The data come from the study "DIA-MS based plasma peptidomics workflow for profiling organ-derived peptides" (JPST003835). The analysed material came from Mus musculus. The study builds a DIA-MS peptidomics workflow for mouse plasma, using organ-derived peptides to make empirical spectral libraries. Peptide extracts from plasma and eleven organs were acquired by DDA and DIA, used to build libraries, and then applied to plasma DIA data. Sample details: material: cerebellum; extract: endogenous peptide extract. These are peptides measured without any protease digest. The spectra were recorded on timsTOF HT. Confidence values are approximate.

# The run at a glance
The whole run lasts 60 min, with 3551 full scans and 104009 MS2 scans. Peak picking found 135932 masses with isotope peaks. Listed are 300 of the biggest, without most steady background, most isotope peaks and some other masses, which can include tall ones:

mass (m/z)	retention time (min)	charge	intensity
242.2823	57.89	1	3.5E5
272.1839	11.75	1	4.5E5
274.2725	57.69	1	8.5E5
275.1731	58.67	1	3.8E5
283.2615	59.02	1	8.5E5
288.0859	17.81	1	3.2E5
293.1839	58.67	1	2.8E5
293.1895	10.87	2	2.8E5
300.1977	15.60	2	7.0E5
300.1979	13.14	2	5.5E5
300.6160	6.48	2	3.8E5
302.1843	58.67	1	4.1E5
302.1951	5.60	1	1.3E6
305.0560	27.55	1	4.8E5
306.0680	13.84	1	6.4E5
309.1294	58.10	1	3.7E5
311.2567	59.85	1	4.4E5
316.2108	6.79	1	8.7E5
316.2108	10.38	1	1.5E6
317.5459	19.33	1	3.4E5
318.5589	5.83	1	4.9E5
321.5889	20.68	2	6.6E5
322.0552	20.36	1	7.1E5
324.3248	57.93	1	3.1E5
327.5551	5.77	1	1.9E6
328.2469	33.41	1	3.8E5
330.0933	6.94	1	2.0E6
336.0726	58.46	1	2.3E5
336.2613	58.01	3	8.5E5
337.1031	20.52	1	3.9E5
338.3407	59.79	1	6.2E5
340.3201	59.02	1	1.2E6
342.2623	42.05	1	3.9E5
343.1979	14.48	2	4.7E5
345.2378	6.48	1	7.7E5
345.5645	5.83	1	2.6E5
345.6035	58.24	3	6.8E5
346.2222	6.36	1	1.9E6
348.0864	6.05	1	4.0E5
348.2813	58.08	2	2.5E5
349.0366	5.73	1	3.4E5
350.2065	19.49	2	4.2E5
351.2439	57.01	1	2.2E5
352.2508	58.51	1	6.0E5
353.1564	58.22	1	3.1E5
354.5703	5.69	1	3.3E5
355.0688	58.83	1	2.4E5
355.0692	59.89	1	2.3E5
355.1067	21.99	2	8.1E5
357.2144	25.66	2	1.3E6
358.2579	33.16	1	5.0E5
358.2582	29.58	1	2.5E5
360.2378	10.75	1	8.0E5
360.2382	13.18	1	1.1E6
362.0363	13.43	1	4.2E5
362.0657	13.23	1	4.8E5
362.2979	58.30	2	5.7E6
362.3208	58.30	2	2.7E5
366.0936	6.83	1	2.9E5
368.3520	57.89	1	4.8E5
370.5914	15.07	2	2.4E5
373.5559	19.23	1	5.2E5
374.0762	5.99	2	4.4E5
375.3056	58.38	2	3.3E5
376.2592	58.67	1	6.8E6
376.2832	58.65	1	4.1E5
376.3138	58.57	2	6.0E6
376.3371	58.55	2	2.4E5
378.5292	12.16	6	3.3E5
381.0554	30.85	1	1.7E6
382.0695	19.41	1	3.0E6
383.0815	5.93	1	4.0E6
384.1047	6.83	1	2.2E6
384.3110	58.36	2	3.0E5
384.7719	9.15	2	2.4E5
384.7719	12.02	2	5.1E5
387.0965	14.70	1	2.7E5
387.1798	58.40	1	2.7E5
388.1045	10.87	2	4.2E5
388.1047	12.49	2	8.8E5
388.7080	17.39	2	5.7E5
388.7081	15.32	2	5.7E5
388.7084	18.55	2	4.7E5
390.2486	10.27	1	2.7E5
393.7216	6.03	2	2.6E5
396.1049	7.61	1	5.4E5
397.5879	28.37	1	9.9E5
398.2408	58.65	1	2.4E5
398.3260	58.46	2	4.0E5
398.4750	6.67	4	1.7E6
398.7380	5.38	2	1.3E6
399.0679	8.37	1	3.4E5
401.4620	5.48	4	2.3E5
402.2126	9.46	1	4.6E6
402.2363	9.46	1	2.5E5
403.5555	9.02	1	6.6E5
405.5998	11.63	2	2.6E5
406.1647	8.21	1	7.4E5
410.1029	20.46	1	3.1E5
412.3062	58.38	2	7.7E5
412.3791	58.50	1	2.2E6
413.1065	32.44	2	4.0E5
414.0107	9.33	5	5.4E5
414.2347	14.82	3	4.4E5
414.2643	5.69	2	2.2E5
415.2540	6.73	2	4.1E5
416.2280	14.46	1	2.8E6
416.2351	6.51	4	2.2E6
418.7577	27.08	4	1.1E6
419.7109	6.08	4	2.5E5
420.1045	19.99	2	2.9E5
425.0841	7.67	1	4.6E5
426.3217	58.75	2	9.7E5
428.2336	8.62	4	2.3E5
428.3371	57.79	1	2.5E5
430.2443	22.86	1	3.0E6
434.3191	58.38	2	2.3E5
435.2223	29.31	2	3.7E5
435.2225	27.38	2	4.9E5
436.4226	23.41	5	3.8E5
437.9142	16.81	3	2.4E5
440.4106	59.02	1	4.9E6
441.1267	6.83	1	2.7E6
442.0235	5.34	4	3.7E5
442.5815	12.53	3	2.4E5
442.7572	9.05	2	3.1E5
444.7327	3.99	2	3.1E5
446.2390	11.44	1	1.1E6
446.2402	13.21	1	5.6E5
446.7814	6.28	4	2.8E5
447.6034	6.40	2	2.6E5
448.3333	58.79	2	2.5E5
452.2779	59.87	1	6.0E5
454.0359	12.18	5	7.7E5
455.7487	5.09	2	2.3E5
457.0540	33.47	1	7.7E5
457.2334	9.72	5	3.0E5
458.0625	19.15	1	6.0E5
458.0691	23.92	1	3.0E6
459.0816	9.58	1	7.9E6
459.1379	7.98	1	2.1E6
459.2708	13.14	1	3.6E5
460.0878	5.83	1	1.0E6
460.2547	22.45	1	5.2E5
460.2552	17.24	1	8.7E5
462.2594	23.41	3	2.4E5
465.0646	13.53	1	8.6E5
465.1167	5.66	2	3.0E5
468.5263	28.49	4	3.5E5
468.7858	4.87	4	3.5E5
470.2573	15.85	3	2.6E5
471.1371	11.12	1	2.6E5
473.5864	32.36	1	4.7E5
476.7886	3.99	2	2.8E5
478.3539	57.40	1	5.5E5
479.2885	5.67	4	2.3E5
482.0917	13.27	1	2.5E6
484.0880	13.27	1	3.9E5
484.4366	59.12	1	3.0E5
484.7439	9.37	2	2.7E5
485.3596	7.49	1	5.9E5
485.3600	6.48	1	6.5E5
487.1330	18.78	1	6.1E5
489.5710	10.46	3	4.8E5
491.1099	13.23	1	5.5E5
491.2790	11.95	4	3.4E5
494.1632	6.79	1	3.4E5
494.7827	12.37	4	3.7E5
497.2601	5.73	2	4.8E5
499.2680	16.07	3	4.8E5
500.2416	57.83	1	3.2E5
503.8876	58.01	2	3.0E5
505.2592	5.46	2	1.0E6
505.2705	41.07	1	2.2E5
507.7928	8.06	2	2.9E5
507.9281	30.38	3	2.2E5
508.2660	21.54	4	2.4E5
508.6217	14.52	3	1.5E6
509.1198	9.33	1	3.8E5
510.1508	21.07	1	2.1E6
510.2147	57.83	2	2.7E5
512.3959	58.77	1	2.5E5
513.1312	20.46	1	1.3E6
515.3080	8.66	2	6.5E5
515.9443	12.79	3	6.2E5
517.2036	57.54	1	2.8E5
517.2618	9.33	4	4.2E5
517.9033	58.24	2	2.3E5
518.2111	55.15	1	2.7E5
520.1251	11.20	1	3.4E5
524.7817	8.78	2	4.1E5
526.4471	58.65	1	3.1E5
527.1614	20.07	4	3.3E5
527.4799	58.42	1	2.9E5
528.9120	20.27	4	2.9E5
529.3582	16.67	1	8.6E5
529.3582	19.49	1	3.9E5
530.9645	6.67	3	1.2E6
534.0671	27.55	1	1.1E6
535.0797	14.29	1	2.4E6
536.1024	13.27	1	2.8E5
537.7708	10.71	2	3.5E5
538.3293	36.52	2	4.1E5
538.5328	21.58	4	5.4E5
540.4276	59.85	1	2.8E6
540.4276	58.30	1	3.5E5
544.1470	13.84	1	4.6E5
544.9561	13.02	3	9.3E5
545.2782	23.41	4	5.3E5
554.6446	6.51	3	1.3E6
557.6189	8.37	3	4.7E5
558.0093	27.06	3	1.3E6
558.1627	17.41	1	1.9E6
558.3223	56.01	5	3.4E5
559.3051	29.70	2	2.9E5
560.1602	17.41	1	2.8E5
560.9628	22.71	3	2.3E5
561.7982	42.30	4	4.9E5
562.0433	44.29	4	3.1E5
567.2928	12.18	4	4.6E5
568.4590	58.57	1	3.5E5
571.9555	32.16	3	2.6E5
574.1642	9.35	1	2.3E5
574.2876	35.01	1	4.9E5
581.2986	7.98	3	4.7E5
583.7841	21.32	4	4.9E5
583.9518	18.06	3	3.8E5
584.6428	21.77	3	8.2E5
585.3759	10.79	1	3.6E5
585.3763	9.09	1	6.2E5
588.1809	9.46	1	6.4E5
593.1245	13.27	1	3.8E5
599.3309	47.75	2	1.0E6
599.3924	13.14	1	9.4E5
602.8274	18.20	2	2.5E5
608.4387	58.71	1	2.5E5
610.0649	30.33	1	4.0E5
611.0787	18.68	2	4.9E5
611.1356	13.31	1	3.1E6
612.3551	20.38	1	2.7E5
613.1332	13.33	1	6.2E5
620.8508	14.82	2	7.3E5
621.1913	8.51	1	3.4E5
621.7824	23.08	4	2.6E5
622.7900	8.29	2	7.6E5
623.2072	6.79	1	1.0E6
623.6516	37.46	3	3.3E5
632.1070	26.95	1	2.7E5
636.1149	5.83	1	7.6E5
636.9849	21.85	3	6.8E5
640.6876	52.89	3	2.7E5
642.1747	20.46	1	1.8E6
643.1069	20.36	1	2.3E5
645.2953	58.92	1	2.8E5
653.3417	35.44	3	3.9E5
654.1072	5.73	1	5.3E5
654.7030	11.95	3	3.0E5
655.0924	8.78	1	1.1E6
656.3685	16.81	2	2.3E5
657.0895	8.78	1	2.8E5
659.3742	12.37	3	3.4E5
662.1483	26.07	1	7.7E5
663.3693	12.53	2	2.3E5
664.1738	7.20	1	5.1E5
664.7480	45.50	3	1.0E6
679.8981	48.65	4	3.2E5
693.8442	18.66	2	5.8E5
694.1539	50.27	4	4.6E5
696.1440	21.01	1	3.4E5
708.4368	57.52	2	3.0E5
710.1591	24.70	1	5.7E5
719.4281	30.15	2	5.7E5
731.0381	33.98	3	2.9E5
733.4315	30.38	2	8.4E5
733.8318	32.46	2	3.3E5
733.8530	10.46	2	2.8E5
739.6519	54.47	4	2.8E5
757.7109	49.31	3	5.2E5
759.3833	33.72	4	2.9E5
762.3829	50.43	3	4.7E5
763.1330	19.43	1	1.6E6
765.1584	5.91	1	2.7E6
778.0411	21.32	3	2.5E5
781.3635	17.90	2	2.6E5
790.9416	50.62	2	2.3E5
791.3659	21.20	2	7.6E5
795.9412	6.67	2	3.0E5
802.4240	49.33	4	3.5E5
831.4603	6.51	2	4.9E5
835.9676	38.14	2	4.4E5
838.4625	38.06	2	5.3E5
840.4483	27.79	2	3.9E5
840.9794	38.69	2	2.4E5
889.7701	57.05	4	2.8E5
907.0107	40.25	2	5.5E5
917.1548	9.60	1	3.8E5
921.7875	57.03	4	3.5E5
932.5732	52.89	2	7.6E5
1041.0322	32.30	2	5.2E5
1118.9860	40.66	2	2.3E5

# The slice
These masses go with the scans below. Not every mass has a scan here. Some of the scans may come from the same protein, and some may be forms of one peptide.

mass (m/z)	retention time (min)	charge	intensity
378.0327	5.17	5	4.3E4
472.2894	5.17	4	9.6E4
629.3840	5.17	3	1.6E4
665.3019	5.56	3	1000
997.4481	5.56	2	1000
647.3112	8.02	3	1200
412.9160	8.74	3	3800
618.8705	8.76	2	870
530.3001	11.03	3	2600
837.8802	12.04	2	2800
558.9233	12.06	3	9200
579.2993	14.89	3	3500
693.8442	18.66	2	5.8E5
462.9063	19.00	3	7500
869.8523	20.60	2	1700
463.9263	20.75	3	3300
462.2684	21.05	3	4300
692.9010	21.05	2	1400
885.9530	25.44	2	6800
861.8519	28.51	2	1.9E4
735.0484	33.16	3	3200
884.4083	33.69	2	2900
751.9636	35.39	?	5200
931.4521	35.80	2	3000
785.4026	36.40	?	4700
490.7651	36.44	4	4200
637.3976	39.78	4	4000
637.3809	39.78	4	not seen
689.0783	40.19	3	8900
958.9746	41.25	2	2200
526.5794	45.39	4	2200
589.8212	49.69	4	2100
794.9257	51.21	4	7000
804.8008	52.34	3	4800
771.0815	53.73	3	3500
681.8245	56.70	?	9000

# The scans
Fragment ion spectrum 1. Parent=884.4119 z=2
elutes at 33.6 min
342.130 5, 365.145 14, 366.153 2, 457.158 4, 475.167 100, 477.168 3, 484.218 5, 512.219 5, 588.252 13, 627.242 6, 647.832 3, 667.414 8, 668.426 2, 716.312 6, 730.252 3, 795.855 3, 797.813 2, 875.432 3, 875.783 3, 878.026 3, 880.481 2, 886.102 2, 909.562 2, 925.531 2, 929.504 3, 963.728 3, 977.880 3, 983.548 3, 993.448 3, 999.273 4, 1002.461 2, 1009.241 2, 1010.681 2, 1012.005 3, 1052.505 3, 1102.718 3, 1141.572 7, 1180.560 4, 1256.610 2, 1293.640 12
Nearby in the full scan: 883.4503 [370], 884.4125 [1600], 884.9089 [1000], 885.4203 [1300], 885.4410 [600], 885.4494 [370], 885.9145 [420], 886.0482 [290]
What each peak is: y4+ = 475.167; y5+ +L = 588.252; y6+ +Q = 716.312; y10+ = 1141.572; y11+ +D = 1256.610; b3+ +SNY = 365.145; b4+ +F = 512.219; b5+ +D = 627.242; b9+ = 1052.505; b10+ +Q = 1180.560; b11+ +L = 1293.640; y4-H2O+ = 457.158; a4+ = 484.218; internal-PED = 342.130; internal-PSKIQL = 667.414
Candidates:
1) SNYFDPSKIQLPEDD [0.90]
From: NADH dehydrogenase [ubiquinone] 1 beta subcomplex subunit 11, mitochondrial (Ndufb11, O09111)

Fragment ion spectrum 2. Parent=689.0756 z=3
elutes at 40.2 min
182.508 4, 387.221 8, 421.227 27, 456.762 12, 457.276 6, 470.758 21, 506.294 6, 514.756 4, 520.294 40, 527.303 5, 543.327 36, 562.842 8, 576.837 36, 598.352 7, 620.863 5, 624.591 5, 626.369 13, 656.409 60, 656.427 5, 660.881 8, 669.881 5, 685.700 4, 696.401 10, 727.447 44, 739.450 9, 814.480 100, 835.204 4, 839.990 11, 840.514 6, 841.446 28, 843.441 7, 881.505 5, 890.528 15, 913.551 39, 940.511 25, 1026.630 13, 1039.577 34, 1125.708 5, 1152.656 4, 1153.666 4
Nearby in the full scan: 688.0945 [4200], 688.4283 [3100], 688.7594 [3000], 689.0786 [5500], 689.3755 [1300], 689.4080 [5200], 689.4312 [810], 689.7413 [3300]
What each peak is: y4+ = 387.221; y5+ +R = 543.327; y6+ +I = 656.409; y7+ +A = 727.447; y8+ +S = 814.480; y9+ +V = 913.551; y9++ = 457.276; y10+ +I = 1026.630; y11+ +V = 1125.708; b6+ = 598.352; b8+ +NE = 841.446; b8++ = 421.227; b9+ +V = 940.511; b9++ = 470.758; b10+ +V = 1039.577; b10++ = 520.294; b11+ +I = 1152.656; b11++ = 576.837; b12++ +V = 626.369; b13++ +S = 669.881; b16++ +AIR = 839.990; b17++ +T = 890.528; b13-H2O++ = 660.881; b14-H2O++ = 696.401; b17-H2O++ = 881.505; b11+ isotope = 1153.666
Candidates:
1) ASKPTLNEVVIVSAIRTPIG [0.99]
From: Acetyl-CoA acetyltransferase, mitochondrial (Acat1, Q8QZT1)

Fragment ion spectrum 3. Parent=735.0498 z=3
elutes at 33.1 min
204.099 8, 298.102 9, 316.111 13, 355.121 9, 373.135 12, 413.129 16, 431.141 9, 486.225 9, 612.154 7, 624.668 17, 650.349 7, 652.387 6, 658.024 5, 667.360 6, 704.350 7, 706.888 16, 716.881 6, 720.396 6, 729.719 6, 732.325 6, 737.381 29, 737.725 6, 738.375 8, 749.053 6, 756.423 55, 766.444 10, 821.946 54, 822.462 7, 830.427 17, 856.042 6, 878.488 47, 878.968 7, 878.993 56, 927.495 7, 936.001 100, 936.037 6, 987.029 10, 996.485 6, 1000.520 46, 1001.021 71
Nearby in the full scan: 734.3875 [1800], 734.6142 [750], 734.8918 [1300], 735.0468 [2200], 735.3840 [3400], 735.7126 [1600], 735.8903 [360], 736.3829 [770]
What each peak is: y2+ +QG = 204.099; b12++ = 650.349; b13++ +L = 706.888; b14++ +V = 756.423; b15++ +M = 821.946; b16++ +L = 878.488; b17++ +D = 936.001; b18++ +E = 1000.520; y3-NH3+ = 316.111; y4-NH3+ = 431.141; b17-NH3++ = 927.495; internal-DEQ = 373.135; b16++ isotope = 878.993; b18++ isotope = 1001.021
Candidates:
1) LVEESKDAGIRTLVMLDEQG [0.90]
From: Synaptosomal-associated protein 25 (Snap25, P60879)

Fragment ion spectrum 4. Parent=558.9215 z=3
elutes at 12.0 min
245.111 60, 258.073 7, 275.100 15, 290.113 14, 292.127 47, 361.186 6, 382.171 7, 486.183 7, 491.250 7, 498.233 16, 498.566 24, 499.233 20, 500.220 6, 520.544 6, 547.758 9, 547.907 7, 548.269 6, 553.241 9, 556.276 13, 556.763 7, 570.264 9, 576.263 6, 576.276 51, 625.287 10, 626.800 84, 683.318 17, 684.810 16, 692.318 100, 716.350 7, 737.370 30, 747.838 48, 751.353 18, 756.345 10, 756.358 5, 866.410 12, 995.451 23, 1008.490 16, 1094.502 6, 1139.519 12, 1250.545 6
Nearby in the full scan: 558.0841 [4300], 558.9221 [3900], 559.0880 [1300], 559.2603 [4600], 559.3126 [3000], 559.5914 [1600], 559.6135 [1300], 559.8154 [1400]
What each peak is: y2+ +PE = 245.111; y3+ +H = 382.171; y7+ = 737.370; y8+ +E = 866.410; y9+ +E = 995.451; y9++ = 498.233; y10+ +V = 1094.502; y10++ = 547.758; y11++ +G = 576.276; y12++ +T = 626.800; y13++ +M = 692.318; y14++ +Q = 756.345; b2+ +YQ = 292.127; y13-H2O++ = 683.318; y14-NH3++ = 747.838; b2-NH3+ = 275.100; precursor-NH3+++ = 553.241
Candidates:
1) YQMTGVEEGARAHPE [0.99]
From: Disintegrin and metalloproteinase domain-containing protein 10 (Adam10, O35598)

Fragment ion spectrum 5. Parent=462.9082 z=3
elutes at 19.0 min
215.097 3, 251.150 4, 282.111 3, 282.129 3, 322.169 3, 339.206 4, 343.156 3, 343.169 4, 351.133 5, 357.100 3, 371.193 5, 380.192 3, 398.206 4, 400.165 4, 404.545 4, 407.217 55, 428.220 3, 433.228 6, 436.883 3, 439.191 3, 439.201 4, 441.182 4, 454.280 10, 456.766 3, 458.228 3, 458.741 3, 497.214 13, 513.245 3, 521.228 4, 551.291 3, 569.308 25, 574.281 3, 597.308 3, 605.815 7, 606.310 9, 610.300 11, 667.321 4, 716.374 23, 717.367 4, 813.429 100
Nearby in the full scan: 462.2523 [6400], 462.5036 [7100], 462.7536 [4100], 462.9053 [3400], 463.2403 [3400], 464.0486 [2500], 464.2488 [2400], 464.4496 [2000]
What each peak is: y4+ = 454.280; y5+ +D = 569.308; y6+ +F = 716.374; y7+ +P = 813.429; y7++ = 407.217; b6+ = 574.281; y5-H2O+ = 551.291; y11-H2O++ = 605.815; y11-NH3++ = 606.310; internal-HL = 251.150; internal-FDH = 400.165; internal-PFDH = 497.214; internal-FDHL = 513.245; internal-PFDHL = 610.300; internal-PFDHLG = 667.321
Candidates:
1) ASQTSVPFDHLGK [0.90]
From: Casein kinase I isoform epsilon (Csnk1e, Q9JMK2)

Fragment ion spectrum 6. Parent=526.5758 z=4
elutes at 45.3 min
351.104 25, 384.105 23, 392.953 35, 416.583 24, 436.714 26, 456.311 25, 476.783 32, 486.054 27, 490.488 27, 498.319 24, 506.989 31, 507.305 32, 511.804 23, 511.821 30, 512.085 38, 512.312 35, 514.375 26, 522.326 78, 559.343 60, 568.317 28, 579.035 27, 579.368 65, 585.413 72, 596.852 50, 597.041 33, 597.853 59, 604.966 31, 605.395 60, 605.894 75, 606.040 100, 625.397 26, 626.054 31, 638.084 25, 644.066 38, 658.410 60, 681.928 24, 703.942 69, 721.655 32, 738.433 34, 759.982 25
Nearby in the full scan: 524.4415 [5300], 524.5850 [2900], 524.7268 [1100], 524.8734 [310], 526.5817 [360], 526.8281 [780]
What each peak is: y4+ = 514.375; y5+ +A = 585.413; y8++ +LGR = 456.311; y11++ +GLQ = 605.395; y16+++ = 579.035; y18++++ +VR = 498.319; b5+ = 568.317; b7+ +LG = 738.433; b11++ = 596.852; b17+++ = 606.040; y9-NH3++ = 511.821; y14-NH3++ = 759.982; precursor-NH3++++ = 522.326; y11++ isotope = 605.894
Candidates:
1) (ac)-AVRQALGRGLQLGRALLLR [0.90]
From: Serine/threonine-protein kinase PINK1, mitochondrial (Pink1, Q99MQ3)

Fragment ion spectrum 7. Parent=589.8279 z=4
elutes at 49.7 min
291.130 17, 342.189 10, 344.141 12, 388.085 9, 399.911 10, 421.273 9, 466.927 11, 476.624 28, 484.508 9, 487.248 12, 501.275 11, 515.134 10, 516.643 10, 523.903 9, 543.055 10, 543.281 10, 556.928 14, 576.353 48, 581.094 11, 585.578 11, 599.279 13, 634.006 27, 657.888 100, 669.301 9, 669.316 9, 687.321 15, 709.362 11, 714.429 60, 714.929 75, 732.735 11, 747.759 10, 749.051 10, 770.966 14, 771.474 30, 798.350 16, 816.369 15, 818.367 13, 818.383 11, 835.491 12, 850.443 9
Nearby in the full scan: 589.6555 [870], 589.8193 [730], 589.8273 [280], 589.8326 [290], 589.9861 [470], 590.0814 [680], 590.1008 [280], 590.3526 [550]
What each peak is: y10++ = 576.353; y11++ +Y = 657.888; y12++ +L = 714.429; y12+++ = 476.624; y13++ +L = 770.966; y14++ +E = 835.491; b6+ = 687.321; b7+ +E = 816.369; b6-H2O+ = 669.316; b7-H2O+ = 798.350; precursor-NH3++++ = 585.578; internal-ARMQ = 487.248; y12++ isotope = 714.929
Candidates:
1) EARMQAELLYALRAITRHLT [0.90]
From: Sestrin-3 (Sesn3, Q9CYP7)

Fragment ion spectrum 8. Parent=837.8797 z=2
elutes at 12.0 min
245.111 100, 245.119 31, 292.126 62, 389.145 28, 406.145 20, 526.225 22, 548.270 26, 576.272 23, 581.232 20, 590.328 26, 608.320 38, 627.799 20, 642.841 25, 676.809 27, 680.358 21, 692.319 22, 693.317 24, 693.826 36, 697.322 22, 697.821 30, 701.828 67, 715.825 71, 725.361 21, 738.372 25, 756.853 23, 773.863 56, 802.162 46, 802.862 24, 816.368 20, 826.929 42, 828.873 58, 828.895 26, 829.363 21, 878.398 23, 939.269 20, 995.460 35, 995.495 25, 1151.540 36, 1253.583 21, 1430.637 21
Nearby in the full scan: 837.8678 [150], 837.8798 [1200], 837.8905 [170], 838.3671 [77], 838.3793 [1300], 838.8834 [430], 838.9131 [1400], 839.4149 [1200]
Same neutral mass as scan 4, in a different charge state and at about the same time. Shared peaks include that scan's b2+, y2+, y9+, y11++ and y13++.
What each peak is: y2+ +PE = 245.111; y6+ = 680.358; y9+ +EEG = 995.460; y11+ +GV = 1151.540; y11++ = 576.272; y13++ +MT = 692.319; b2+ +YQ = 292.126; b5+ +MTG = 581.232; b13+ = 1430.637; b13++ = 715.825; b3-NH3+ = 406.145; precursor-H2O++ = 828.873; precursor-NH3++ = 829.363
Candidates:
1) YQMTGVEEGARAHPE [0.90]
From: Disintegrin and metalloproteinase domain-containing protein 10 (Adam10, O35598)

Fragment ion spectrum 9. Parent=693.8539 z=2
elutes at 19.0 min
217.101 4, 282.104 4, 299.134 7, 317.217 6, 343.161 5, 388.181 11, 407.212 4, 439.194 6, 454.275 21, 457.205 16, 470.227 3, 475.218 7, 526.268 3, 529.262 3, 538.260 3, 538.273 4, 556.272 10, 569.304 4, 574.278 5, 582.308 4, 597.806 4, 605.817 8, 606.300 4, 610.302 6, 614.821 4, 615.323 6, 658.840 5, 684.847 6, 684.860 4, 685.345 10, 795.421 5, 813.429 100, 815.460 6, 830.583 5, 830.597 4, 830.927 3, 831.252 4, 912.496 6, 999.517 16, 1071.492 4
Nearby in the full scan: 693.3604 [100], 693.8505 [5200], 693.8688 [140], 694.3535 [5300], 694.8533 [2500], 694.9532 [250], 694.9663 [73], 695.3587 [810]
The same neutral mass as scan 5, in a different charge state and at about the same time. Shared peaks include scan 5's b6+, y4+, y5+, y7+ and y7++.
What each peak is: y3+ +LGK = 317.217; y4+ +H = 454.275; y5+ +D = 569.304; y7+ +PF = 813.429; y7++ = 407.212; y8+ +V = 912.496; y9+ +S = 999.517; y11++ +QT = 614.821; b4+ = 388.181; b5+ +S = 475.218; b6+ +V = 574.278; y7-H2O+ = 795.421; y11-H2O++ = 605.817; y11-NH3++ = 606.300; b5-H2O+ = 457.205; b6-H2O+ = 556.272; precursor-H2O++ = 684.847; precursor-NH3++ = 685.345; y11++ isotope = 615.323
Candidates:
1) ASQTSVPFDHLGK [0.99]
From: Casein kinase I isoform epsilon (Csnk1e, Q9JMK2)

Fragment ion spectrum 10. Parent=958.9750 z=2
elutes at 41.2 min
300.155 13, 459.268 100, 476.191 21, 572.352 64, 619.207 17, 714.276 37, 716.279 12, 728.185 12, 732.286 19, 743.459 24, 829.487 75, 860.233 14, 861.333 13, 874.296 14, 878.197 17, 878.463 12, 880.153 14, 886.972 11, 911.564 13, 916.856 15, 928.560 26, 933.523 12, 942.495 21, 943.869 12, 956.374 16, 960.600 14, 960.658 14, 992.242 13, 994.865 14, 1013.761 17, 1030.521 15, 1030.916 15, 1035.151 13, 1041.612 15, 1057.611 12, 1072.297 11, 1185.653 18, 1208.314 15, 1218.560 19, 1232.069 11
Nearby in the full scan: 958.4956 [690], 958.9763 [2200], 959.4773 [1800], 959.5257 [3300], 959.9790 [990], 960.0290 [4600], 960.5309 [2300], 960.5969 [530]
What each peak is: y4+ = 459.268; y5+ +I = 572.352; y8+ +SGI = 829.487; y9+ +V = 928.560; y11+ +EQ = 1185.653; b5+ = 619.207; b6+ +L = 732.286; b7+ +E = 861.333; b6-H2O+ = 714.276
Candidates:
1) EMDENLEQVSGIIGNLR [0.90]
From: Synaptosomal-associated protein 25 (Snap25, P60879)

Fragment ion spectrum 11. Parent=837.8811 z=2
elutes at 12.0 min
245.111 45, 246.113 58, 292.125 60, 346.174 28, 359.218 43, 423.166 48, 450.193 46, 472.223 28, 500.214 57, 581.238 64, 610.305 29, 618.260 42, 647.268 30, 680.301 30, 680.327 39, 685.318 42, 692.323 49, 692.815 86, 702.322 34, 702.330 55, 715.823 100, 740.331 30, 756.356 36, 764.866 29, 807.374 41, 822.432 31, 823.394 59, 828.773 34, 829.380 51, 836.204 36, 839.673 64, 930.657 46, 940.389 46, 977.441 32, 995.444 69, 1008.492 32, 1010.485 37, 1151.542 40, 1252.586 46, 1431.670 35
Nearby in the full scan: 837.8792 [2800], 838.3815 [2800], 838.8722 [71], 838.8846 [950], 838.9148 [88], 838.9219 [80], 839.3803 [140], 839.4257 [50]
Same precursor as scan 8 and at about the same time. Shared peaks include that scan's b2+, b5+, b13++, y2+, y9+, y11+ and y13++.
What each peak is: y2+ +PE = 245.111; y9+ = 995.444; y11+ +GV = 1151.542; y12+ +T = 1252.586; y13++ +M = 692.323; y14++ +Q = 756.356; b2+ +YQ = 292.125; b3+ +M = 423.166; b5+ +TG = 581.238; b6+ +V = 680.301; b13++ = 715.823; y9-H2O+ = 977.441; precursor-NH3++ = 829.380
Candidates:
1) YQMTGVEEGARAHPE [0.99]
From: Disintegrin and metalloproteinase domain-containing protein 10 (Adam10, O35598)

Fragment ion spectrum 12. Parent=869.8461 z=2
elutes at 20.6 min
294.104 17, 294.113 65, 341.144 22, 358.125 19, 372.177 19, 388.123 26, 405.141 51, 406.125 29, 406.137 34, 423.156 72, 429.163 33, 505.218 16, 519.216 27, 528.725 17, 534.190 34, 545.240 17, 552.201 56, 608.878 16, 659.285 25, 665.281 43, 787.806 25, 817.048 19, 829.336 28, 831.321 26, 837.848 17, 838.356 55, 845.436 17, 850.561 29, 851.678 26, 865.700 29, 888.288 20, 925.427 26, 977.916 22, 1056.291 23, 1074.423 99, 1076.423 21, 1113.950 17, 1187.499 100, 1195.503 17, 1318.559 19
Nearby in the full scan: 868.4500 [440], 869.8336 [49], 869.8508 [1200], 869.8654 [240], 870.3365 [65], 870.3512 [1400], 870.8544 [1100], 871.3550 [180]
What each peak is: y2+ +M(ox)Q = 294.113; y3+ +E = 423.156; y4+ +E = 552.201; y5+ +L = 665.281; y9+ = 1195.503; b3+ +(ac)-AED = 358.125; b4+ +A = 429.163; b7+ +DMR = 831.321; b9+ +NE = 1074.423; b10+ +L = 1187.499; y3-H2O+ = 405.141; y3-NH3+ = 406.125; y4-H2O+ = 534.190; b13-H2O++ = 787.806; precursor-CH4SO++ = 837.848; internal-ELE = 372.177; internal-LEEM(ox) = 519.216
Candidates:
1) (ac)-AEDADMRNELEEM(ox)Q [0.99]
From: Synaptosomal-associated protein 25 (Snap25, P60879)

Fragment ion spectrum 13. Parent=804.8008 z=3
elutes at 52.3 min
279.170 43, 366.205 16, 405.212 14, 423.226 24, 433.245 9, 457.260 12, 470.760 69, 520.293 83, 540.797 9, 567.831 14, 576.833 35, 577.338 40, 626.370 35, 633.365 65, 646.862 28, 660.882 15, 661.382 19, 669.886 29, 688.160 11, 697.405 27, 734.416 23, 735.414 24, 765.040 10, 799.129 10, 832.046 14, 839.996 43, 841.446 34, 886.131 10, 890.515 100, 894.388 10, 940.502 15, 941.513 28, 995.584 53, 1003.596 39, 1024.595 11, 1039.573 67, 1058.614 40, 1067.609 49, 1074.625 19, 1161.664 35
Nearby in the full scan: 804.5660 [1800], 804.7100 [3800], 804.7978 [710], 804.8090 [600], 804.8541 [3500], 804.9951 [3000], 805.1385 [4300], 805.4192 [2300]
Against scan 2, the neutral mass is about 347.18 Da heavier. The peaks in common include scan 2's b9+, b9++, b10+, b10++, b11++, b12++, b13++ and b16++. Moved by the same mass: that scan's y5+ to 890.515 (y8+ here), y6+ to 1003.596 (y9+ here), y7+ to 1074.625 (y10+ here), y8+ to 1161.664 (y11+ here).
What each peak is: y2+ +FL = 279.170; y3+ +S = 366.205; y4+ +G = 423.226; y6+ +PI = 633.365; y7+ +T = 734.416; y8+ +R = 890.515; y9+ +I = 1003.596; y10+ +A = 1074.625; y11+ +S = 1161.664; b8+ = 841.446; b9+ +V = 940.502; b9++ = 470.760; b10+ +V = 1039.573; b10++ = 520.293; b11++ +I = 576.833; b12++ +V = 626.370; b13++ +S = 669.886; b16++ +AIR = 839.996; b19++ +TPI = 995.584; b21++ +GS = 1067.609; y4-H2O+ = 405.212; b11-H2O++ = 567.831; b13-H2O++ = 660.882; b13-NH3++ = 661.382; b21-H2O++ = 1058.614; precursor-NH3+++ = 799.129; b11++ isotope = 577.338
Candidates:
1) ASKPTLNEVVIVSAIRTPIGSFL [0.99]
From: Acetyl-CoA acetyltransferase, mitochondrial (Acat1, Q8QZT1)

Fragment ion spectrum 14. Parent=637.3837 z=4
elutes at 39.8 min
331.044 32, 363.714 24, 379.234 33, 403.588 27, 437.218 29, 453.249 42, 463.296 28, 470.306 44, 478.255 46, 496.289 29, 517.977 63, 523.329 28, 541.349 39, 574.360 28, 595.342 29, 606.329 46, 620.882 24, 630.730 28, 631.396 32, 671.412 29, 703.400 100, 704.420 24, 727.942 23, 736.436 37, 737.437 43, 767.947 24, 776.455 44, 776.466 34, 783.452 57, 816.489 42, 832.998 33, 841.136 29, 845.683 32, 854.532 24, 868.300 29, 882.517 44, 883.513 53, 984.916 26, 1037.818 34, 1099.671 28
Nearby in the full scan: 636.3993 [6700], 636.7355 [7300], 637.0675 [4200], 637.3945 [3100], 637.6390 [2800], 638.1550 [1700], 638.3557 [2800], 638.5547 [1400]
What each peak is: y4+ = 478.255; y6+ +PK = 703.400; y7+ +L = 816.489; y10+ +AVL = 1099.671; y13++ +NIQ = 727.942; y14++ +P = 776.455; y14+++ = 517.977; y15++ +L = 832.998; b4+ = 470.306; b5+ +A = 541.349; b7++ +QG = 363.714; b8+ +G = 783.452; b9+ +V = 882.517; y14-NH3++ = 767.947; b5-H2O+ = 523.329; b12-NH3++ = 595.342; internal-PNIQ = 453.249
Candidates:
1) RVTIAQGGVLPNIQAVLLPKKTET [0.90]
From: Histone H2A type 1-K (H2ac15, Q8CGP7)

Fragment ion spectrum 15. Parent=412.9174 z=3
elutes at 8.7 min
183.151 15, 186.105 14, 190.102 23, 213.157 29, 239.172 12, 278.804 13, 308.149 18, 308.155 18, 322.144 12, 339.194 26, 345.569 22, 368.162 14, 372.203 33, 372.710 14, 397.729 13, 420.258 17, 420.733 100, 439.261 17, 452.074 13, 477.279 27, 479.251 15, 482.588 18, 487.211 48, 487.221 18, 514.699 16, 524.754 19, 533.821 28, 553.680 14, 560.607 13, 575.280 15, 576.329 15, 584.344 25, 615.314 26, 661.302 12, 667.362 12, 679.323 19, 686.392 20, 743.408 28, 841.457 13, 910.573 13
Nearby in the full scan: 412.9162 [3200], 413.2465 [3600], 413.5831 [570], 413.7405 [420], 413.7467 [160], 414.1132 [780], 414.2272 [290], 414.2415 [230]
What each peak is: y4+ = 487.211; y5+ +K = 615.314; y5++ = 308.155; y6+ +K = 743.408; y6++ = 372.203; y7++ +P = 420.733; y8++ +L = 477.279; y9++ +L = 533.821; y3-H2O+ = 368.162; internal-PKKTE = 584.344
Candidates:
1) AVLLPKKTETH [0.99]
From: Histone H2A type 1-K (H2ac15, Q8CGP7)

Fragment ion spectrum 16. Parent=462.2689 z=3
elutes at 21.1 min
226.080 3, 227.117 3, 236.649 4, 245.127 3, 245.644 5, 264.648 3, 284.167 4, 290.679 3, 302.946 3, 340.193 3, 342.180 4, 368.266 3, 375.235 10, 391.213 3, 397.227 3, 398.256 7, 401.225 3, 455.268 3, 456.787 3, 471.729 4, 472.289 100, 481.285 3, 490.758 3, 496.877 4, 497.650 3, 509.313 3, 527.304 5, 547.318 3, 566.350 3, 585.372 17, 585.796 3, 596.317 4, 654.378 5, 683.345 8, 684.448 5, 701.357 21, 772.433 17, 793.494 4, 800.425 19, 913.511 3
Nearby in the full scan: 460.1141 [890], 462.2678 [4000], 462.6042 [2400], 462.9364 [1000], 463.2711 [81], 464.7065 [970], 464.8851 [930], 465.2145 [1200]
What each peak is: y3+ +LSR = 375.235; y4+ +P = 472.289; y4++ = 236.649; y5+ +I = 585.372; y6+ +V = 684.448; b3+ +RLQ = 398.256; b4+ +E = 527.304; b6+ +SS = 701.357; b7+ +V = 800.425; b8+ +I = 913.511; y2-NH3+ = 245.127; y4-NH3+ = 455.268; b5-H2O+ = 596.317; b6-H2O+ = 683.345; b6-H2O++ = 342.180; a7+ = 772.433
Candidates:
1) RLQESSVIPLSR [0.99]
From: 8-oxo-dGDP phosphatase NUDT18 (Nudt18, Q3U2V3)

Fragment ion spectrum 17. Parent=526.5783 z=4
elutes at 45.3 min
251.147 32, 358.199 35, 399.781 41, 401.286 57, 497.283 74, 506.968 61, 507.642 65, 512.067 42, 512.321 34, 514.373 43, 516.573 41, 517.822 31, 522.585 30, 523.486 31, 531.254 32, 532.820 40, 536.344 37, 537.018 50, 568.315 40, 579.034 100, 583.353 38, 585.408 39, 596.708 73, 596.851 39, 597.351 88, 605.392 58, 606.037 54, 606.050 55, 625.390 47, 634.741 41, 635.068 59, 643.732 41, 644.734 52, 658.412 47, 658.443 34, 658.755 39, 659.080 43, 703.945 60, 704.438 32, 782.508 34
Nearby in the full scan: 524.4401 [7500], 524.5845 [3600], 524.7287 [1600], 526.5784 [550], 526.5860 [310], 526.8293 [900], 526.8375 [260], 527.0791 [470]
The same precursor as scan 6 and at about the same time. Shared peaks include scan 6's b5+, b11++, b17+++, y4+, y5+, y11++ and y16+++.
What each peak is: y3+ +LLR = 401.286; y4+ +L = 514.373; y5+ +A = 585.408; y11++ = 605.392; y15+++ = 536.344; y16+++ +Q = 579.034; b4+ = 497.283; b5+ +A = 568.315; b10++ = 532.820; b11++ +Q = 596.851; b14+++ +LGR = 506.968; b17+++ +ALL = 606.037; b18+++ +L = 643.732
Candidates:
1) (ac)-AVRQALGRGLQLGRALLLR [0.99]
From: Serine/threonine-protein kinase PINK1, mitochondrial (Pink1, Q99MQ3)

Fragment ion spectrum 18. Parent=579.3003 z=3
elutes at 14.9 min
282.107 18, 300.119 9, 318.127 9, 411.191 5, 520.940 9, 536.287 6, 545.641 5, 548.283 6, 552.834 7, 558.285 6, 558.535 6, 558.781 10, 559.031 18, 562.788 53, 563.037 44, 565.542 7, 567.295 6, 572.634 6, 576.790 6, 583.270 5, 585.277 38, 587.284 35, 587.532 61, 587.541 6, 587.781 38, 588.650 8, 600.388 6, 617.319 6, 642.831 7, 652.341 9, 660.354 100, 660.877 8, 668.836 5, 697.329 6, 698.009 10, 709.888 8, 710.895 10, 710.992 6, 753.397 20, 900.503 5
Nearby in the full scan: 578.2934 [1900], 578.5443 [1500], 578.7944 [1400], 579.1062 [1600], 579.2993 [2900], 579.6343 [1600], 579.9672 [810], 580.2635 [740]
What each peak is: y5+ = 600.388; y7+ +NW = 900.503; y11++ = 660.354; y12++ +V = 709.888; y13++ +S = 753.397; y14+++ +T = 536.287; b3+ +(ac)-STS = 318.127; b12++ = 697.329; b3-H2O+ = 300.119
Candidates:
1) (ac)-STSVPQGHNWTRPVK [0.90]
From: Cytochrome c oxidase assembly factor 4 homolog, mitochondrial (COA4, Q8BT51)

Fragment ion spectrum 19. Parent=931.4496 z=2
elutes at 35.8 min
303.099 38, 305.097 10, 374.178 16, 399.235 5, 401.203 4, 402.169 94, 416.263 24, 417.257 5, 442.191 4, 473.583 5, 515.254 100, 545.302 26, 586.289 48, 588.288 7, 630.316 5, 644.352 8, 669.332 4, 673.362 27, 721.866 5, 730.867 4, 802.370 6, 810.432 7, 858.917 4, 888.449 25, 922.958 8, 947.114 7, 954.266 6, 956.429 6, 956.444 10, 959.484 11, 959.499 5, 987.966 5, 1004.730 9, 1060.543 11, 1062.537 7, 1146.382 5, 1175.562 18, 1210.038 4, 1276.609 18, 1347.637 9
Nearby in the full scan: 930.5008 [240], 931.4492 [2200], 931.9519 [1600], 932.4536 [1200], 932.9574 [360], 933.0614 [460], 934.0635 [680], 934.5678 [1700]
What each peak is: y3+ +RLQ = 416.263; y4+ +E = 545.302; y5+ +Q = 673.362; y7+ +SQ = 888.449; y8+ +A = 959.484; y9+ +T = 1060.543; y10+ +D = 1175.562; y10++ = 588.288; y11+ +T = 1276.609; y12+ +A = 1347.637; y13++ +L = 730.867; b2+ +(ac)-ME = 303.099; b3+ +V = 402.169; b4+ +L = 515.254; b5+ +A = 586.289; b7+ +TD = 802.370; y3-NH3+ = 399.235; y13-H2O++ = 721.866; b6-H2O+ = 669.332; b9-H2O+ = 956.444; a3+ = 374.178; internal-LATD = 401.203
Candidates:
1) (ac)-MEVLATDTASQQERLQ [0.99]
From: Paralemmin-1 (Palm, Q9Z0P4)

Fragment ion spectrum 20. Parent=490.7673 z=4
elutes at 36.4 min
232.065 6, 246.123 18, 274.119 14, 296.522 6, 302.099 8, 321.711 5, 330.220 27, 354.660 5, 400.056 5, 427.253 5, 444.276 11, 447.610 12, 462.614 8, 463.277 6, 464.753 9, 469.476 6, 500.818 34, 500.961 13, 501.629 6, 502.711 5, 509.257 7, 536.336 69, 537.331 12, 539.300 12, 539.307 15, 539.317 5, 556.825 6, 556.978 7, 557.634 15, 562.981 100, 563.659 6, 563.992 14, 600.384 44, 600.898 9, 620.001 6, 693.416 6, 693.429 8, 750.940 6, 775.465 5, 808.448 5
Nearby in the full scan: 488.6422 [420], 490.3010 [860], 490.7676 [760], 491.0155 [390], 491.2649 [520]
What each peak is: y5++ = 330.220; y7++ +LD = 444.276; y7+++ = 296.522; y8++ +I = 500.818; y9++ +A = 536.336; y10++ +K = 600.384; y11++ +W = 693.429; y11+++ = 462.614; y12++ +D = 750.940; y12+++ = 500.961; y13++ +D = 808.448; y13+++ = 539.300; y14+++ +A = 562.981; b2+ +SW = 274.119; y5-NH3++ = 321.711; a2+ = 246.123; internal-ADD = 302.099
Candidates:
1) SWADDWKAILDSKRLR [0.99]
From: 5'(3')-deoxyribonucleotidase, mitochondrial (Nt5m, Q8VCE6)

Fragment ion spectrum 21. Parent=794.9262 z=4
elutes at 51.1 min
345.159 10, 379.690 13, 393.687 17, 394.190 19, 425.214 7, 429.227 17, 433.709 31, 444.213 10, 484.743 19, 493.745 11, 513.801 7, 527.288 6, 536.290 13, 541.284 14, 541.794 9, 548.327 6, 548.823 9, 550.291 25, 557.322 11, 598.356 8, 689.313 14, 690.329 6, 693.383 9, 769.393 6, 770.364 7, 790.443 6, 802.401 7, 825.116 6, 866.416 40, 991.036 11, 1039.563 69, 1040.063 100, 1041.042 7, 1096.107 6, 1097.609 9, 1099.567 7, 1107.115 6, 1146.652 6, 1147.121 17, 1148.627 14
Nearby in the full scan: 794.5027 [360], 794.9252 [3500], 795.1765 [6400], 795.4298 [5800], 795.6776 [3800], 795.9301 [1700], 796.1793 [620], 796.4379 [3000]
What each peak is: no ion series assigned
Candidates: not identified

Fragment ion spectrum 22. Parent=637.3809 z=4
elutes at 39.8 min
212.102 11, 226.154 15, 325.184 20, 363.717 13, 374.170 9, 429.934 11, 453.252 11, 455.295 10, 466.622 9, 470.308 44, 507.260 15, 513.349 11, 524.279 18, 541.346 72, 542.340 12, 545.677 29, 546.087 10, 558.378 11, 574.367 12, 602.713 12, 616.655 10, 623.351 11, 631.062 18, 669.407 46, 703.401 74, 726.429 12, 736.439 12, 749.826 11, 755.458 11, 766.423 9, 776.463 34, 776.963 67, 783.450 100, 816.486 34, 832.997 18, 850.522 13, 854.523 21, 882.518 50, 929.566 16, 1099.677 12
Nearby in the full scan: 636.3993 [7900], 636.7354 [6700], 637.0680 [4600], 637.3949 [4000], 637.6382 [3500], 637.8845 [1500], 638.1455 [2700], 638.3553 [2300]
The same precursor as scan 14 and at about the same time. Recurring here: that scan's b7++, b8+, b9+, y6+, y7+, y10+, y14++ and y15++.
What each peak is: y6+ = 703.401; y7+ +L = 816.486; y8+ +L = 929.566; y10+ +AV = 1099.677; y14++ = 776.463; y15++ +L = 832.997; b4+ = 470.308; b5+ +A = 541.346; b6+ +Q = 669.407; b7+ +G = 726.429; b7++ = 363.717; b8+ +G = 783.450; b9+ +V = 882.518; b8-NH3+ = 766.423; a5+ = 513.349; a8+ = 755.458; a9+ = 854.523; internal-PN = 212.102; internal-PK = 226.154; internal-PNIQAV = 623.351
Candidates:
1) RVTIAQGGVLPNIQAVLLPKKTET [0.90]
From: Histone H2A type 1-K (H2ac15, Q8CGP7)

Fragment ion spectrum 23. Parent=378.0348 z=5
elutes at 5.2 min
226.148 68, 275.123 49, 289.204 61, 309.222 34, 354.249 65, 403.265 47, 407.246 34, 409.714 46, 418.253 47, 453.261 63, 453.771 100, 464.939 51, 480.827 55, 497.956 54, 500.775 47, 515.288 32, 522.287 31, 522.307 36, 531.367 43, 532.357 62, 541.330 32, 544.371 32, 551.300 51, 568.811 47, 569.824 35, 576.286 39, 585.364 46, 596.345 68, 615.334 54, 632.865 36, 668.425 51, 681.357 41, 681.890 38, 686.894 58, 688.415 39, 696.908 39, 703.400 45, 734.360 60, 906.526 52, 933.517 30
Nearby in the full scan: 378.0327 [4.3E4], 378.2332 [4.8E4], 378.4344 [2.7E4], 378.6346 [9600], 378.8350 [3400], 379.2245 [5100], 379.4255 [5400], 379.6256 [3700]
What each peak is: y4+ = 403.265; y5+ +K = 531.367; y6+ +H = 668.425; y8+ +TH = 906.526; y8++ = 453.771; y10++ +TE = 568.811; y11++ +K = 632.865; y12++ +K = 696.908; y12+++ = 464.939; b10++ = 541.330; internal-PKK = 354.249
Candidates:
1) AVLLPKKTETHHKAKGK [0.99]
From: Histone H2A type 1-K (H2ac15, Q8CGP7)

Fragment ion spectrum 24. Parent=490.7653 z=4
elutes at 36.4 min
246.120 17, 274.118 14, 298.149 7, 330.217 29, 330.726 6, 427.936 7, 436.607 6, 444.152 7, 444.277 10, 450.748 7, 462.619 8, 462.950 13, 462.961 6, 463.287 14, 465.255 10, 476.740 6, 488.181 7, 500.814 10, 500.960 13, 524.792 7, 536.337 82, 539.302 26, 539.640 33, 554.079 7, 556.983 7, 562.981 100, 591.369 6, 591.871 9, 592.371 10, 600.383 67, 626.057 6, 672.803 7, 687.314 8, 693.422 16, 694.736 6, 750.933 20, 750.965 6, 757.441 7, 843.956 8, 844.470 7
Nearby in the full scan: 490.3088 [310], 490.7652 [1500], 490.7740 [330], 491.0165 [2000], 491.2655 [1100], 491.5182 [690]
Same precursor as scan 20 and at about the same time. Shared peaks include scan 20's y9++, y10++, y11++, y11+++, y12++, y12+++, y13+++ and y14+++.
What each peak is: y5++ = 330.217; y7++ +LD = 444.277; y8++ +I = 500.814; y9++ +A = 536.337; y10++ +K = 600.383; y11++ +W = 693.422; y11+++ = 462.619; y12++ +D = 750.933; y12+++ = 500.960; y13+++ +D = 539.302; y14++ +A = 843.956; y14+++ = 562.981; b2+ +SW = 274.118; y6-NH3+ = 757.441; y10-H2O++ = 591.369; y10-NH3++ = 591.871; a2+ = 246.120; internal-WADD = 488.181; y11+++ isotope = 462.950; y11+++ 2nd isotope = 463.287; y13+++ isotope = 539.640; y10-NH3++ isotope = 592.371
Candidates:
1) SWADDWKAILDSKRLR [0.99]
From: 5'(3')-deoxyribonucleotidase, mitochondrial (Nt5m, Q8VCE6)

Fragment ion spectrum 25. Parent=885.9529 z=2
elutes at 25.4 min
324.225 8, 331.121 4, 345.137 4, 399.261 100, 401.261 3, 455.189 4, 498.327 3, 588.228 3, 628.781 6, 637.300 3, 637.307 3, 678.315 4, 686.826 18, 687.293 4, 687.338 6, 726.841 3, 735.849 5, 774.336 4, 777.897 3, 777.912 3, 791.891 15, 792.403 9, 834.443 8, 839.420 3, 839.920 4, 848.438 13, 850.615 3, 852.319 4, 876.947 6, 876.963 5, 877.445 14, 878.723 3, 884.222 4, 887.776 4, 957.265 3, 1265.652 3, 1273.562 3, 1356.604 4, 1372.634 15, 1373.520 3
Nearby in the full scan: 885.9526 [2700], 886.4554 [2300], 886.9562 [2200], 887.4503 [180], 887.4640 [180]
What each peak is: y4+ = 399.261; y5+ +V = 498.327; b3+ +QES = 345.137; b5+ +QD = 588.228; b6+ +V = 687.293; b7+ +S = 774.336; b12+ = 1273.562; b12++ = 637.300; b13+ +V = 1372.634; b13++ = 686.826; b15++ +PL = 791.891; b16++ +I = 848.438; b4-H2O+ = 455.189; b12-NH3++ = 628.781; b13-NH3++ = 678.315; b14-NH3++ = 726.841; b16-H2O++ = 839.420; b16-NH3++ = 839.920; precursor-H2O++ = 876.947; precursor-NH3++ = 877.445; internal-PLI = 324.225
Candidates:
1) QESQDVSGSRQAVPLIG [0.99]
From: Cyclin-dependent kinase inhibitor 1B (Cdkn1b, P46414)

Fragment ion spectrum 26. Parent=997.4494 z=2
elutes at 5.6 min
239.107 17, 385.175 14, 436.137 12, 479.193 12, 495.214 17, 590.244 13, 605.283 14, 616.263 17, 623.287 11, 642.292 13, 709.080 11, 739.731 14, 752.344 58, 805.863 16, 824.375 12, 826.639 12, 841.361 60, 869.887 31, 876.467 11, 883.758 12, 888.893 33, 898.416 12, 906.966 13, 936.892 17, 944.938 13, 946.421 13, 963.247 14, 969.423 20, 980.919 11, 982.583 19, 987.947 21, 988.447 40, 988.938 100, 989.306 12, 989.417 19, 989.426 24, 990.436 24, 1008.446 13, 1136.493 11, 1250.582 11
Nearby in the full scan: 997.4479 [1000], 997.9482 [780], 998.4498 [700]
What each peak is: y7+ = 841.361; y8+ +Q = 969.423; b10+ = 1250.582; b15++ = 944.938; b5-H2O+ = 623.287; b6-NH3+ = 752.344; b8-NH3+ = 1008.446; b9-NH3+ = 1136.493; precursor-H2O++ = 988.447; precursor-NH3++ = 988.938; internal-PQQNH = 605.283
Candidates:
1) QQQQQQQQQPQQNHMS [0.90]
From: Protein lin-7 homolog A (Lin7a, Q8JZS0)

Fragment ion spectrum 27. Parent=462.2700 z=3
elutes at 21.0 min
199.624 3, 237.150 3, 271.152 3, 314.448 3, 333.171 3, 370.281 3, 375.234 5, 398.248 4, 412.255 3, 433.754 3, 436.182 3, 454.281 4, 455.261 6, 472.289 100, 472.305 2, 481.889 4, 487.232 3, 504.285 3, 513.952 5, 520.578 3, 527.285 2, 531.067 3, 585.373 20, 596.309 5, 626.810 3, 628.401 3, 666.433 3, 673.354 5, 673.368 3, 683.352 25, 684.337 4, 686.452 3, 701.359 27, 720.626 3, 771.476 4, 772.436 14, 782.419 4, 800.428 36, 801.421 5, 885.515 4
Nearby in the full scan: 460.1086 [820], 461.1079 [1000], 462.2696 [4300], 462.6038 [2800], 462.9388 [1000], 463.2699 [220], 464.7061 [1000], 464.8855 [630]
The same precursor as scan 16 and at about the same time. Recurring here: scan 16's b3+, b6+, b7+, y3+, y4+ and y5+.
What each peak is: y3+ +LSR = 375.234; y4+ +P = 472.289; y5+ +I = 585.373; y7+ +SV = 771.476; b3+ +RLQ = 398.248; b6+ +ESS = 701.359; b7+ +V = 800.428; y4-H2O+ = 454.281; y4-NH3+ = 455.261; y6-H2O+ = 666.433; b5-H2O+ = 596.309; b6-H2O+ = 683.352; b6-NH3+ = 684.337; b7-H2O+ = 782.419; a6+ = 673.368; a7+ = 772.436
Candidates:
1) RLQESSVIPLSR [0.99]
From: 8-oxo-dGDP phosphatase NUDT18 (Nudt18, Q3U2V3)

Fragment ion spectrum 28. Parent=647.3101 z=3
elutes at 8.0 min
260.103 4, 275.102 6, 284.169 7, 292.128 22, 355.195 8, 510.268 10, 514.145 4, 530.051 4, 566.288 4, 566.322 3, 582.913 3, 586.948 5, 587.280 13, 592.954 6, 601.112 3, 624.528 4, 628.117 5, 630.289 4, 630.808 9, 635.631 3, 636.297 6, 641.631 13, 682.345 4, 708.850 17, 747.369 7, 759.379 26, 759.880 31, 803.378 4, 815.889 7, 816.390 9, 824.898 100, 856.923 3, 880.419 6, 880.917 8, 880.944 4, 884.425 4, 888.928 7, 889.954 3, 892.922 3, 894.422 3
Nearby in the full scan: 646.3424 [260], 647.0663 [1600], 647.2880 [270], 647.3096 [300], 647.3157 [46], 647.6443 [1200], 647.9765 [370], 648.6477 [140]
Against scan 11, this peptide measures about 265.16 Da heavier. Shared peaks include scan 11's b2+. Moved by the same mass, divided by the ion's charge: that scan's y2+ to 510.268 (y4+ here), y13++ to 824.898 (y15++ here), y14++ to 888.928 (y16++ here).
What each peak is: y2+ +KH = 284.169; y4+ +PE = 510.268; y10++ = 566.288; y11++ +E = 630.808; y13++ +GV = 708.850; y14++ +T = 759.379; y15++ +M = 824.898; y16++ +Q = 888.928; y16+++ = 592.954; b2+ +YQ = 292.128; b16++ = 892.922; y15-H2O++ = 815.889; y15-NH3++ = 816.390; y16-NH3++ = 880.419; b2-NH3+ = 275.102; precursor-NH3+++ = 641.631; internal-PEK = 355.195; y14++ isotope = 759.880; y16-NH3++ isotope = 880.917
Candidates:
1) YQMTGVEEGARAHPEKH [0.99]
From: Disintegrin and metalloproteinase domain-containing protein 10 (Adam10, O35598)

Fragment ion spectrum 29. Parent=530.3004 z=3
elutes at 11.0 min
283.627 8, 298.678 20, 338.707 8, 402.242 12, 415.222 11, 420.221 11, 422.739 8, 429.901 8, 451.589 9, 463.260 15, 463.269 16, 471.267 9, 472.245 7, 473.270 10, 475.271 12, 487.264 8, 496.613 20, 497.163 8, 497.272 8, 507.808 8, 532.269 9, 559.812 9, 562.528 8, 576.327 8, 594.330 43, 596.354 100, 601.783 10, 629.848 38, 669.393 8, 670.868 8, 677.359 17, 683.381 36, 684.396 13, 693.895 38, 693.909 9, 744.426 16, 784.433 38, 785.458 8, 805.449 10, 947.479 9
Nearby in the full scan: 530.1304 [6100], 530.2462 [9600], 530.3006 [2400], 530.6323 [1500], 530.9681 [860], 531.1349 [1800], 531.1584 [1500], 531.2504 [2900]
What each peak is: y6+ = 596.354; y6++ = 298.678; y7+ +S = 683.381; y8+ +T = 784.433; y12++ = 594.330; y13++ +A = 629.848; y14++ +K = 693.895; y15++ +T = 744.426; y15+++ = 496.613; b5+ = 473.270; b7+ +GF = 677.359; b8+ +K = 805.449; b10++ +TS = 497.272
Candidates:
1) TTKAAGFKTSPGRPLG [0.99]
From: UPF0461 protein C5orf24 homolog (Q80X32)

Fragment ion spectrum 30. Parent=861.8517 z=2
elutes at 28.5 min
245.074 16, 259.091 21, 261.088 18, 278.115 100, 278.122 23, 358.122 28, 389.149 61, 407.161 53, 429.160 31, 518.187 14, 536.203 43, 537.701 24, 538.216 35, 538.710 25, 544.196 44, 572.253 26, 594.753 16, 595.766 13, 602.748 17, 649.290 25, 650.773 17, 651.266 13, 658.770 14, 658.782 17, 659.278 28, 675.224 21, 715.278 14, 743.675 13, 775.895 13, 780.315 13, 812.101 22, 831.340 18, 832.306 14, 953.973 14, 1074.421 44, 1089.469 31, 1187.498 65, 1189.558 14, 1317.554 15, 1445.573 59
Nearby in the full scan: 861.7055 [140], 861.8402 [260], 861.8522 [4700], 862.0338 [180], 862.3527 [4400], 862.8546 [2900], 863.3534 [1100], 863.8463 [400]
Relative to scan 12, the neutral mass is about 15.99 Da lighter. The peaks in common include that scan's b3+, b4+, b7+, b9+ and b10+. Moved by the same mass: scan 12's y3+ to 407.161, y4+ to 536.203, y5+ to 649.290.
What each peak is: y2+ +MQ = 278.115; y3+ +E = 407.161; y4+ +E = 536.203; y5+ +L = 649.290; b3+ +(ac)-AED = 358.122; b4+ +A = 429.160; b5+ +D = 544.196; b6+ +M = 675.224; b7+ +R = 831.340; b9+ +NE = 1074.421; b9++ = 537.701; b10+ +L = 1187.498; b11++ +E = 658.770; b12+ +E = 1445.573; y2-NH3+ = 261.088; y3-H2O+ = 389.149; y4-H2O+ = 518.187; b13-NH3++ = 780.315; internal-ED = 245.074; internal-EE = 259.091
Candidates:
1) (ac)-AEDADMRNELEEMQ [0.99]
From: Synaptosomal-associated protein 25 (Snap25, P60879)

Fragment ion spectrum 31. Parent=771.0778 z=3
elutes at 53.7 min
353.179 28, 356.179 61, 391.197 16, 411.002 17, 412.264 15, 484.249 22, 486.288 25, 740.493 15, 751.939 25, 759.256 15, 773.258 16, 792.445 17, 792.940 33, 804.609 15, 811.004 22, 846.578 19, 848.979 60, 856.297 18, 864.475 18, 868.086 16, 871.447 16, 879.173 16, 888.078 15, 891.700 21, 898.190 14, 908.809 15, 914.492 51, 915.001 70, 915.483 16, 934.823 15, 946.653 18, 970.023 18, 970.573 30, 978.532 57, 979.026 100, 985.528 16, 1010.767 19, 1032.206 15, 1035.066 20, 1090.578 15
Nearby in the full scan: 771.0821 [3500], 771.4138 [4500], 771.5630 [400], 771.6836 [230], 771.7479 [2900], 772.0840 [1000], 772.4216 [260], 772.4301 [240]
What each peak is: y9+ = 970.573; y14++ = 792.445; y15++ +L = 848.979; y16++ +M = 914.492; y17++ +Q = 978.532; y18++ +L = 1035.066; b3+ +(ac)-AEL = 356.179; b4+ +Q = 484.249; y17-NH3++ = 970.023; y19-H2O++ = 1090.578; y16++ isotope = 915.001; y17++ isotope = 979.026
Candidates:
1) (ac)-AELQMLLEEEIPSGKRALIE [0.90]
From: Abl interactor 1 (Abi1, Q8CBW3)

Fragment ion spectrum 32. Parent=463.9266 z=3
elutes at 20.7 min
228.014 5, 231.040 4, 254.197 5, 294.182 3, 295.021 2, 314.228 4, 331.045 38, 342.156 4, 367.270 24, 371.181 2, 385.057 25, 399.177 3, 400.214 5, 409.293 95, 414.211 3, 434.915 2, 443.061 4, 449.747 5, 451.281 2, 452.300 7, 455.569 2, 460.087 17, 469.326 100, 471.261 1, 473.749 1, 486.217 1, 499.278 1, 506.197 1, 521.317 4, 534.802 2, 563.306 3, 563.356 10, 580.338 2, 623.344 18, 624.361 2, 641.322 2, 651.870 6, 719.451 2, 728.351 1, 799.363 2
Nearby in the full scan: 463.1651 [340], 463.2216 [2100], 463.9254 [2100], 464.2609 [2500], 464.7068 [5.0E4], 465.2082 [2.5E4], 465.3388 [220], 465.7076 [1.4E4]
What each peak is: y2+ +FK = 294.182; y5+ +VGL = 563.356; y7+ +GV = 719.451; y10++ +HGK = 521.317; y13++ +GGF = 651.870; y13+++ = 434.915; b5+ = 486.217; b8+ +GKG = 728.351; b9++ +V = 414.211
Candidates:
1) SGGFHGKGVVGLFK [0.90]
From: Myotubularin-related protein 13 (Sbf2, E9PXF8)

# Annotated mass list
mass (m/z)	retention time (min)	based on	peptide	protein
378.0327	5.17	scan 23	AVLLPKKTETHHKAKGK	H2ac15
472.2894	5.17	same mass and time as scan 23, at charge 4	AVLLPKKTETHHKAKGK	H2ac15
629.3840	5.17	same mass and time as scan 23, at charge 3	AVLLPKKTETHHKAKGK	H2ac15
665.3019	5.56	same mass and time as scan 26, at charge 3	QQQQQQQQQPQQNHMS	Lin7a
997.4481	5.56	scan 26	QQQQQQQQQPQQNHMS	Lin7a
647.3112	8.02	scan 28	YQMTGVEEGARAHPEKH	Adam10
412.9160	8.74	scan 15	AVLLPKKTETH	H2ac15
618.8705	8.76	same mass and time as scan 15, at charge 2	AVLLPKKTETH	H2ac15
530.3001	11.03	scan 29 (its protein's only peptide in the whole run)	TTKAAGFKTSPGRPLG	UPF0461 protein C5orf24 homolog (Q80X32) (rests on one peptide)
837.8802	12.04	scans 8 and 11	YQMTGVEEGARAHPE	Adam10
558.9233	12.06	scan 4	YQMTGVEEGARAHPE	Adam10
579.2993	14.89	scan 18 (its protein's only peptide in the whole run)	(ac)-STSVPQGHNWTRPVK	COA4 (rests on one peptide)
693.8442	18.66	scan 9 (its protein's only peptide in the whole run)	ASQTSVPFDHLGK	Csnk1e (rests on one peptide)
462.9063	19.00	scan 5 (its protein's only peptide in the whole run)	ASQTSVPFDHLGK	Csnk1e (rests on one peptide)
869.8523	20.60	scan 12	(ac)-AEDADMRNELEEM(ox)Q	Snap25
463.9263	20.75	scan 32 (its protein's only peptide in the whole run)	SGGFHGKGVVGLFK	Sbf2 (rests on one peptide)
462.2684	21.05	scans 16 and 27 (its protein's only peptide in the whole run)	RLQESSVIPLSR	Nudt18 (rests on one peptide)
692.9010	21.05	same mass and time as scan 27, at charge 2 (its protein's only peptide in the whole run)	RLQESSVIPLSR	Nudt18 (rests on one peptide)
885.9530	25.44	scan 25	QESQDVSGSRQAVPLIG	Cdkn1b
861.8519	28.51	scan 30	(ac)-AEDADMRNELEEMQ	Snap25
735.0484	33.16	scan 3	LVEESKDAGIRTLVMLDEQG	Snap25
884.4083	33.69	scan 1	SNYFDPSKIQLPEDD	Ndufb11
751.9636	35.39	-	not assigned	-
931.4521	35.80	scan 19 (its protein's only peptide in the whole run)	(ac)-MEVLATDTASQQERLQ	Palm (rests on one peptide)
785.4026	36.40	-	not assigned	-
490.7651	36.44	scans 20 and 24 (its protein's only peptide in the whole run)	SWADDWKAILDSKRLR	Nt5m (rests on one peptide)
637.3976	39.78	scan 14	RVTIAQGGVLPNIQAVLLPKKTET	H2ac15
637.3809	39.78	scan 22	RVTIAQGGVLPNIQAVLLPKKTET	H2ac15
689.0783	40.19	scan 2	ASKPTLNEVVIVSAIRTPIG	Acat1
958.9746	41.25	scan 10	EMDENLEQVSGIIGNLR	Snap25
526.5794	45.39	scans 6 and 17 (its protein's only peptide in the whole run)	(ac)-AVRQALGRGLQLGRALLLR	Pink1 (rests on one peptide)
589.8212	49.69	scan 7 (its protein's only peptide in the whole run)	EARMQAELLYALRAITRHLT	Sesn3 (rests on one peptide)
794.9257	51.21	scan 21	not assigned	-
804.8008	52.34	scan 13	ASKPTLNEVVIVSAIRTPIGSFL	Acat1
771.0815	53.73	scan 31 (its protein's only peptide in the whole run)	(ac)-AELQMLLEEEIPSGKRALIE	Abi1 (rests on one peptide)
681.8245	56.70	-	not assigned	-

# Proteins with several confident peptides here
- Scans 2 and 13: 2 peptides of Acetyl-CoA acetyltransferase, mitochondrial (Acat1, Q8QZT1). These scans cover residues 31-53 of its 424 residues.
- Scans 3, 10, 12 and 30: 3 peptides of Synaptosomal-associated protein 25 (Snap25, P60879). These scans cover residues 2-15, 35-54 and 145-161 of its 206 residues.
- Scans 4, 8, 11 and 28: 2 peptides of Disintegrin and metalloproteinase domain-containing protein 10 (Adam10, O35598). These scans cover residues 185-201 of its 749 residues.
- Scans 14, 15, 22 and 23: 3 peptides of Histone H2A type 1-K (H2ac15, Q8CGP7). These scans cover residues 100-130 of its 130 residues.